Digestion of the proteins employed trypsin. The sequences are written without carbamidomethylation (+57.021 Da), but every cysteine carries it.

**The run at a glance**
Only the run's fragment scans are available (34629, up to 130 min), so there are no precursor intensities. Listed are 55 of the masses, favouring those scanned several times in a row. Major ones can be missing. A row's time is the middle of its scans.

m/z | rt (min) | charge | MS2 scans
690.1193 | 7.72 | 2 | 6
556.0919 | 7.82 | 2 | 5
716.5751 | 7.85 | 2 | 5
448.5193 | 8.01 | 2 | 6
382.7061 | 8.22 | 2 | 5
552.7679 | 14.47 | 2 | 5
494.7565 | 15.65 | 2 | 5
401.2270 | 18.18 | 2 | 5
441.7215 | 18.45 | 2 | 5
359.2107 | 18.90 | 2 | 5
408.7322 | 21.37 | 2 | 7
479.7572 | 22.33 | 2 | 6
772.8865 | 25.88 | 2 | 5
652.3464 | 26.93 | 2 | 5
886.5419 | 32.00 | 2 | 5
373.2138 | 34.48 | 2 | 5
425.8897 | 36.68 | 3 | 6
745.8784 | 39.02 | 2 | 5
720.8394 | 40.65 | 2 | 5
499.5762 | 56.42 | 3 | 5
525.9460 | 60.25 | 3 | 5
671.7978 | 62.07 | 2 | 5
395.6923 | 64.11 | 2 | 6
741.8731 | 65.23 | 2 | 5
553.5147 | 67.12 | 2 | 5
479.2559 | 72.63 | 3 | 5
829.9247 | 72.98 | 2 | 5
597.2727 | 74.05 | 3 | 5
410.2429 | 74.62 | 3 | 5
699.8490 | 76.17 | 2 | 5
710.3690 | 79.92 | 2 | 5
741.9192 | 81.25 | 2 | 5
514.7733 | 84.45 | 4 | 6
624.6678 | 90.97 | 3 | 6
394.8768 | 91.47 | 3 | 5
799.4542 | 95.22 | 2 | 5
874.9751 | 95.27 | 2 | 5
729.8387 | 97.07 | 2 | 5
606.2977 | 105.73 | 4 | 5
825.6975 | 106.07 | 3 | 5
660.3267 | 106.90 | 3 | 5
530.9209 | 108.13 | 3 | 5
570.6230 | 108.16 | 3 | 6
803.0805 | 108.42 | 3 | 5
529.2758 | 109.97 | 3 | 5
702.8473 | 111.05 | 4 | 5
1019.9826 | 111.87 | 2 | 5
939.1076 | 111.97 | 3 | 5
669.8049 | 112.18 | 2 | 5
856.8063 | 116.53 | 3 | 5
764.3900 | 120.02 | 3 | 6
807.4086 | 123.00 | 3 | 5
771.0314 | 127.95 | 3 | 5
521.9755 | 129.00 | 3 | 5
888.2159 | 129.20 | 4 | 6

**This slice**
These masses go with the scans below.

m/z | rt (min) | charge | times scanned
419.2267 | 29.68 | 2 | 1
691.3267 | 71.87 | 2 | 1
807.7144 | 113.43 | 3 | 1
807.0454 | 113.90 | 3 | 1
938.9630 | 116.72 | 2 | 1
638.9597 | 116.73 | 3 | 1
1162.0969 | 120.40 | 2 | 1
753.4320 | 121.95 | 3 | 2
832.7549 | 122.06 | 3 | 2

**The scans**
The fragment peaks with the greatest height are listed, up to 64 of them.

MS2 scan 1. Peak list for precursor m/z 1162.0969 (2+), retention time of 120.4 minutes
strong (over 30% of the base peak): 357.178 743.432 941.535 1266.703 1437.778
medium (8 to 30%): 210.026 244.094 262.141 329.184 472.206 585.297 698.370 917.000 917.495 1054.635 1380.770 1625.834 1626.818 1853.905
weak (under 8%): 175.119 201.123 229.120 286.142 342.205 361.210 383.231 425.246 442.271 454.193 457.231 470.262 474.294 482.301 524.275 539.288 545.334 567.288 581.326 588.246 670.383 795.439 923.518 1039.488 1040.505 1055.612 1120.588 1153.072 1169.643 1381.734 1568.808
Proposed sequence: GADIIDLGMGNPDLPTPTAIVDK
Probability: 99%
Alternative assignments: -
Labelled peaks: 201.123 (internal DI-CO); 229.120 (internal DI); 244.094 (b3); 262.141 (y2); 286.142 (internal DLG); 329.184 (a4); 342.205 (internal DII); 357.178 (b4); 361.210 (y3); 383.231 (internal PTAI); 442.271 (a5); 457.231 (internal DIID); 470.262 (b5); 474.294 (y4); 482.301 (internal PTAIV); 524.275 (internal PDLPT); 545.334 (y5); 567.288 (b6-H2O); 585.297 (b6); 670.383 (a7); 698.370 (b7); 743.432 (y7); 923.518 (y9-H2O); 941.535 (y9); 1039.488 (b11-H2O); 1054.635 (y10); 1169.643 (y11); 1266.703 (y12); 1437.778 (y14); 1568.808 (y15); 1625.834 (y16)

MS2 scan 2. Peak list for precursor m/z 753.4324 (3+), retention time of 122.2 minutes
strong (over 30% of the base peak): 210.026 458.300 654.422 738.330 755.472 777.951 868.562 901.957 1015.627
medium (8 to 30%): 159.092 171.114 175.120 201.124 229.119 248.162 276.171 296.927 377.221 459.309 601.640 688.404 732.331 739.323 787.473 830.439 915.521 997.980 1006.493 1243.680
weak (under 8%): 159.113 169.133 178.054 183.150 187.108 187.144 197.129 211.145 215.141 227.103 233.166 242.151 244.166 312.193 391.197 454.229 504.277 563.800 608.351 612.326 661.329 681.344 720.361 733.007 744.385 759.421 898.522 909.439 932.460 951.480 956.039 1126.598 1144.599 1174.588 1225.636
Proposed sequence: FKTPGGLELNSVFLTPVPITK
Probability: 99%
Alternative assignments: -
Labelled peaks: 159.113 (internal SV-CO); 169.133 (internal PV-CO); 171.114 (internal GL); 183.150 (internal PI-CO); 187.108 (internal SV); 187.144 (internal LT-CO); 197.129 (internal PV); 211.145 (internal PI); 215.141 (internal LT); 248.162 (y2); 276.171 (b2); 312.193 (internal LTP); 377.221 (b3); 454.229 (internal PGGLE); 458.300 (y4); 563.800 (b11-H2O²⁺); 654.422 (y6); 755.472 (y7); 830.439 (b8); 868.562 (y8); 1015.627 (y9); 1126.598 (b11-H2O); 1144.599 (b11); 1243.680 (b12)
Apparently also in the isolation window: GELFGPGNAQLPAPPMLMFDR (3+, m/z 753.38): 175.120 (y1); 681.344 (y5); 909.439 (y7); 1006.493 (y8); 1174.588 (y10)

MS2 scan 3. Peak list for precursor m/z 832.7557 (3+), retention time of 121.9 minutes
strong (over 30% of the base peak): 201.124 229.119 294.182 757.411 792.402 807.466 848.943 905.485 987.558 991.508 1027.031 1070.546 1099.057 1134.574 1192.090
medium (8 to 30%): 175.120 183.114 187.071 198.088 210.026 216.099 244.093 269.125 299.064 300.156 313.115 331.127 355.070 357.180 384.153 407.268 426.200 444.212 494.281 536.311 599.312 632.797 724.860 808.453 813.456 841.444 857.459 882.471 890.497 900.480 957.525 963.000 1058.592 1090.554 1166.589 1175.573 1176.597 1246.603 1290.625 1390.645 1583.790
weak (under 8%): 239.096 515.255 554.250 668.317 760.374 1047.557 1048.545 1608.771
Proposed sequence: LDAGSAGDLITCRPFDASLELFK
Probability: 99%
Alternative assignments: -
Labelled peaks: 187.071 (internal DA); 198.088 (internal AGS-H2O); 201.124 (a2); 216.099 (internal AGS); 229.119 (b2); 244.093 (internal DAG); 294.182 (y2); 300.156 (b3); 331.127 (internal DAGS); 357.180 (b4); 407.268 (y3); 426.200 (b5-H2O); 444.212 (b5); 536.311 (y4); 792.402 (y13²⁺); 807.466 (y7); 848.943 (y14²⁺); 905.485 (y15²⁺); 963.000 (y16²⁺); 991.508 (y17²⁺); 1027.031 (y18²⁺); 1070.546 (y19²⁺); 1090.554 (y20-NH3²⁺); 1099.057 (y20²⁺); 1134.574 (y21²⁺); 1175.573 (b22²⁺); 1192.090 (y22²⁺); 1583.790 (y13)
Apparently also in the isolation window: RVDLDTLSFEFGSASIPEAEIAK (3+, m/z 832.43): 757.411 (y7); 813.456 (b7); 900.480 (b8); 957.525 (y9); 1047.557 (b9); 1176.597 (b10)

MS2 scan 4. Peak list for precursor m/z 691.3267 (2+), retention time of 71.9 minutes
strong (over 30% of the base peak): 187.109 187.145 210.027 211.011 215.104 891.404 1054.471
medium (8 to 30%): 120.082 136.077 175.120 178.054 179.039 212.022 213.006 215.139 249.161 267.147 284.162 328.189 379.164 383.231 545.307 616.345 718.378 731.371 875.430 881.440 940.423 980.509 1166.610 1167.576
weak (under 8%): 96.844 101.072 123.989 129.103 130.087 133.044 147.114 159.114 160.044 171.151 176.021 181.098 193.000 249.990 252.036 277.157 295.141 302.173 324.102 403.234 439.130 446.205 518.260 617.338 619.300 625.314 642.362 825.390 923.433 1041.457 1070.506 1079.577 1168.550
Proposed sequence: DVLYCDAPSSVR
Probability: 99%
Alternative assignments: -
Labelled peaks: 133.044 (Imm-C(cam)); 136.077 (Imm-Y); 175.120 (y1); 187.109 (a2); 215.104 (b2); 328.189 (b3); 439.130 (internal YCD); 446.205 (y8²⁺); 545.307 (y5); 616.345 (y6); 731.371 (y7); 891.404 (y8); 1054.471 (y9)
Apparently also in the isolation window: TISVVYTVDQGAK (2+, m/z 690.87): 147.114 (y1); 215.139 (b2); 302.173 (b3); 403.234 (y4); 518.260 (y5); 718.378 (y7); 881.440 (y8); 980.509 (y9); 1079.577 (y10); 1166.610 (y11)

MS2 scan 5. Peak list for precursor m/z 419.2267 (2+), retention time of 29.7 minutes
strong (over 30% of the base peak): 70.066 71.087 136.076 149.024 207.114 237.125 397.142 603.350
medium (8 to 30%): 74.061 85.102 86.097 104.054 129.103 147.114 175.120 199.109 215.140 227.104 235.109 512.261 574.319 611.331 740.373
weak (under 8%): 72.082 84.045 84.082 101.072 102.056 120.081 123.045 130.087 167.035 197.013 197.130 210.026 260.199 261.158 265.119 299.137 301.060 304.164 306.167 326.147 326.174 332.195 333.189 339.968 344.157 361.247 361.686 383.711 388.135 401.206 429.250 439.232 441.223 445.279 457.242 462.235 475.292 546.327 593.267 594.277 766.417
Proposed sequence: AYGANTLK
Probability: 99%
Alternative assignments: -
Labelled peaks: 74.061 (Imm-T); 84.082 (Imm-K-NH3); 86.097 (Imm-L/I); 129.103 (y1-H2O); 130.087 (y1-NH3); 136.076 (Imm-Y); 147.114 (y1); 207.114 (a2); 235.109 (b2); 260.199 (y2); 344.157 (internal GANT); 361.247 (y3); 383.711 (y7²⁺); 475.292 (y4); 546.327 (y5); 603.350 (y6); 766.417 (y7)

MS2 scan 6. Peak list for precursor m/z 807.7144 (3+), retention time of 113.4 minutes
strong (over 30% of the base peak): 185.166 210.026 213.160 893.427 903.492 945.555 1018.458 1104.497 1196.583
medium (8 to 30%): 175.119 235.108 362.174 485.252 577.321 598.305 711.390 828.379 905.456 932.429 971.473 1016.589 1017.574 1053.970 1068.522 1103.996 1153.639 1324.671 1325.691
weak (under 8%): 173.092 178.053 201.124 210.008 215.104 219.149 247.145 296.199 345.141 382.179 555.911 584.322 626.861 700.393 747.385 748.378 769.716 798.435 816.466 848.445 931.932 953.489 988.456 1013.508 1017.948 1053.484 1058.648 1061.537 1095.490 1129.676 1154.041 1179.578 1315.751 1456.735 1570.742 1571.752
Proposed sequence: IVTAGDYEDMKQYGTYVFYR isolated at M+2
Probability: 99%
Alternative assignments: -
Labelled peaks: 175.119 (y1); 185.166 (a2); 213.160 (b2); 296.199 (b3-H2O); 345.141 (internal TAGD); 485.252 (y3); 584.322 (y4); 747.385 (y5); 828.379 (b15-NH3²⁺); 848.445 (y6); 905.456 (y7); 931.932 (y14²⁺); 932.429 (y14²⁺ iso1); 1017.948 (y16²⁺); 1018.458 (y16²⁺ iso1); 1053.484 (y17²⁺); 1068.522 (y8); 1095.490 (y18-NH3²⁺); 1103.996 (y18²⁺); 1104.497 (y18²⁺ iso1); 1196.583 (y9); 1324.671 (y10); 1570.742 (y12); 1571.752 (y12 iso1)

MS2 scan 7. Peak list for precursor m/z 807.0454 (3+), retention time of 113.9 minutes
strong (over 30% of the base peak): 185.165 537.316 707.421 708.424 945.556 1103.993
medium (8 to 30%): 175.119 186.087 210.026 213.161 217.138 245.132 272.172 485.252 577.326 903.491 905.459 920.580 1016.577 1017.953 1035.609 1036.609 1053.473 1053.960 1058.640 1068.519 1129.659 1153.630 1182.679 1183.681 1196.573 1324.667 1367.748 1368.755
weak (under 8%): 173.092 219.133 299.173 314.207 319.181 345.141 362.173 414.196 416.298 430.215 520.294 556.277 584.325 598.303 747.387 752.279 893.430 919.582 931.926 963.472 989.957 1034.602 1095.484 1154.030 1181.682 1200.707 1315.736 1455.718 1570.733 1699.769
Proposed sequence: IVTAGDYEDMKQYGTYVFYR
Probability: 99%
Alternative assignments: -
Labelled peaks: 175.119 (y1); 185.165 (a2); 213.161 (b2); 314.207 (b3); 345.141 (internal TAGD); 485.252 (y3); 584.325 (y4); 747.387 (y5); 905.459 (y7); 931.926 (y14²⁺); 1017.953 (y16²⁺); 1053.473 (y17²⁺); 1068.519 (y8); 1095.484 (b10); 1103.993 (y18²⁺); 1196.573 (y9); 1324.667 (y10); 1455.718 (y11); 1570.733 (y12); 1699.769 (y13)
Apparently also in the isolation window: MLGQFDLVGIPPAPR (2+, m/z 805.94): 245.132 (b2); 272.172 (y2); 430.215 (b4); 537.316 (y5); 707.421 (y7); 1034.602 (y10)

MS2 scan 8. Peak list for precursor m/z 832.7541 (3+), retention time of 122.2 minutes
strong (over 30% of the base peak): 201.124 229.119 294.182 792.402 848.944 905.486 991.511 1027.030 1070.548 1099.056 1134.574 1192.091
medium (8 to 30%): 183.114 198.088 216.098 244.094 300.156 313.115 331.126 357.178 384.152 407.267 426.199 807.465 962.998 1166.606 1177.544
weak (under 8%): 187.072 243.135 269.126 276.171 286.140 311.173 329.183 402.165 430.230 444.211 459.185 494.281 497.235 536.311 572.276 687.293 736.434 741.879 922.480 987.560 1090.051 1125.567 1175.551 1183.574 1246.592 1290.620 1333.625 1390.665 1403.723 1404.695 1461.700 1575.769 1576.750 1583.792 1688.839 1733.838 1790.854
Same precursor as scan 3 and at about the same time. The peaks in common include scan 3's y15²⁺, y16²⁺, y17²⁺, y18²⁺, y19²⁺, y20²⁺, y21²⁺ and y22²⁺.
Proposed sequence: LDAGSAGDLITCRPFDASLELFK
Probability: 99%
Alternative assignments: -
Labelled peaks: 187.072 (internal DA); 198.088 (internal AGS-H2O); 201.124 (a2); 216.098 (internal AGS); 229.119 (b2); 243.135 (internal LE); 244.094 (internal DAG); 276.171 (y2-H2O); 286.140 (internal GDL); 294.182 (y2); 300.156 (b3); 329.183 (a4); 331.126 (internal DAGS); 357.178 (b4); 407.267 (y3); 426.199 (b5-H2O); 444.211 (b5); 497.235 (b6-H2O); 536.311 (y4); 572.276 (b7); 687.293 (b8); 736.434 (y6); 741.879 (y12²⁺); 792.402 (y13²⁺); 807.465 (y7); 848.944 (y14²⁺); 905.486 (y15²⁺); 962.998 (y16²⁺); 991.511 (y17²⁺); 1027.030 (y18²⁺); 1070.548 (y19²⁺); 1090.051 (y20-H2O²⁺); 1099.056 (y20²⁺); 1125.567 (y21-H2O²⁺); 1134.574 (y21²⁺); 1166.606 (y10); 1183.574 (y22-NH3²⁺); 1192.091 (y22²⁺); 1583.792 (y13)

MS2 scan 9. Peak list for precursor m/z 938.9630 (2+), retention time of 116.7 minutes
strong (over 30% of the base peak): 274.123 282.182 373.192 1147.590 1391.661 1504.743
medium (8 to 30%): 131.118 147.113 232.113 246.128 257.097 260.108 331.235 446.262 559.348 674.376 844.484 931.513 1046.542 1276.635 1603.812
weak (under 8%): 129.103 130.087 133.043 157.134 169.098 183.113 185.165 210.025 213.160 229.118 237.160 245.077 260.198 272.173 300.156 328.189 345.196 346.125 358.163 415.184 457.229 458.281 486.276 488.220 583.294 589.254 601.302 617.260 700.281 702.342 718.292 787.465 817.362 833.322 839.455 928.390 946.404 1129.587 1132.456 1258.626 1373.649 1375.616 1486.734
Proposed sequence: LCVLDETDSGLDIDALK
Probability: 99%
Alternative assignments: -
Labelled peaks: 129.103 (y1-H2O); 130.087 (y1-NH3); 133.043 (Imm-C(cam)); 147.113 (y1); 185.165 (internal VL-CO); 213.160 (internal VL); 229.118 (internal LD); 232.113 (internal CV-CO); 245.077 (internal DE); 246.128 (a2); 260.108 (internal CV); 260.198 (y2); 274.123 (b2); 300.156 (internal IDA); 328.189 (internal VLD); 331.235 (y3); 345.196 (a3); 346.125 (internal DET); 358.163 (internal LDE); 373.192 (b3); 415.184 (internal DIDA); 446.262 (y4); 457.229 (internal VLDE); 458.281 (a4); 486.276 (b4); 488.220 (internal CVLD); 559.348 (y5); 583.294 (b5-H2O); 601.302 (b5); 674.376 (y6); 787.465 (y7); 844.484 (y8); 931.513 (y9); 1046.542 (y10); 1129.587 (y11-H2O); 1147.590 (y11); 1258.626 (y12-H2O); 1276.635 (y12); 1373.649 (y13-H2O); 1391.661 (y13); 1486.734 (y14-H2O); 1504.743 (y14); 1603.812 (y15)

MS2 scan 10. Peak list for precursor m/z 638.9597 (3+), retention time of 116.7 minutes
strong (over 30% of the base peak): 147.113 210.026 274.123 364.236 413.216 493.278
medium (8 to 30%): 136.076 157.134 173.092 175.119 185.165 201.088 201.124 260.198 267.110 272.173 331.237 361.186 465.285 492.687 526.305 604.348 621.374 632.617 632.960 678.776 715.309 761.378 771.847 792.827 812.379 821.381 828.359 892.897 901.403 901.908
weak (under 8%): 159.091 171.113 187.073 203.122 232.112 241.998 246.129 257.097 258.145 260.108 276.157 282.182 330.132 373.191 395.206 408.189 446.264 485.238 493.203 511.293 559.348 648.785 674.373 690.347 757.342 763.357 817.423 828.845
Compared with scan 9, the neutral mass is about 37.95 Da heavier. Recurring here: that scan's b2, b3, y1, y2, y3, y4, y5 and y6.
Proposed sequence: LCVLDETDSGLDIDALK with a calcium ion in place of two protons (+37.947 Da); the site is not settled
Probability: 90%
Alternative assignments: -
Labelled peaks: 147.113 (y1); 246.129 (a2); 258.145 (internal SGL); 260.198 (y2); 274.123 (b2); 331.237 (y3); 373.191 (b3); 446.264 (y4); 559.348 (y5); 632.960 (prec-H2O³⁺); 674.373 (y6); 715.309 (y13²⁺); 771.847 (y14²⁺); 812.379 (y15-H2O²⁺); 821.381 (y15²⁺); 892.897 (y16-NH3²⁺); 901.403 (y16²⁺); 901.908 (y16²⁺ iso1)

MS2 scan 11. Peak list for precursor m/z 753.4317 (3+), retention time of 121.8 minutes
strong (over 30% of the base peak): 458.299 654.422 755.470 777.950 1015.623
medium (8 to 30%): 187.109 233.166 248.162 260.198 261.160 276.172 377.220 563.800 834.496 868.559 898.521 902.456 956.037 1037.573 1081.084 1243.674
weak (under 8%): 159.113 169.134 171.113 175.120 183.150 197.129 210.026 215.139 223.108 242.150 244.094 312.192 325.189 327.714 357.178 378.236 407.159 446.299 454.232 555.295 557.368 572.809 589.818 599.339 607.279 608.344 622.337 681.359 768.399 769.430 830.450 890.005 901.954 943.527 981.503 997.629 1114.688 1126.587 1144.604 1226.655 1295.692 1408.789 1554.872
Same precursor as scan 2 and at about the same time. Recurring here: that scan's b11, b12, y2, y4, y6, y7, y8 and y9.
Proposed sequence: FKTPGGLELNSVFLTPVPITK
Probability: 99%
Alternative assignments: -
Labelled peaks: 159.113 (internal SV-CO); 169.134 (internal PV-CO); 171.113 (internal GL); 187.109 (internal SV); 197.129 (internal PV); 215.139 (internal LT); 233.166 (internal FL-CO); 248.162 (y2); 261.160 (internal FL); 276.172 (b2); 312.192 (internal LTP); 325.189 (internal PGGL); 327.714 (y6²⁺); 357.178 (internal ELN); 377.220 (b3); 378.236 (y7²⁺); 454.232 (internal PGGLE); 458.299 (y4); 557.368 (y5); 563.800 (b11-H2O²⁺); 572.809 (b11²⁺); 622.337 (b12²⁺); 654.422 (y6); 755.470 (y7); 830.450 (b8); 868.559 (y8); 943.527 (b9); 1015.623 (y9); 1114.688 (y10); 1126.587 (b11-H2O); 1144.604 (b11); 1226.655 (b12-NH3); 1243.674 (b12)

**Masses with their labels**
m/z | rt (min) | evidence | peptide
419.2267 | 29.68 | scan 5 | AYGANTLK
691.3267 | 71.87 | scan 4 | DVLYCDAPSSVR
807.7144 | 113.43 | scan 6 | IVTAGDYEDMKQYGTYVFYR isolated at M+2
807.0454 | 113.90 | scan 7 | IVTAGDYEDMKQYGTYVFYR
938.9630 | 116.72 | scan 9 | LCVLDETDSGLDIDALK
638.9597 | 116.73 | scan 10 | LCVLDETDSGLDIDALK, carrying a calcium ion in place of two protons (+37.947 Da) at an undetermined site
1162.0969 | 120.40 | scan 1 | GADIIDLGMGNPDLPTPTAIVDK
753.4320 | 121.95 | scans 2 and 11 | FKTPGGLELNSVFLTPVPITK
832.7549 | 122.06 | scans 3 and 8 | LDAGSAGDLITCRPFDASLELFK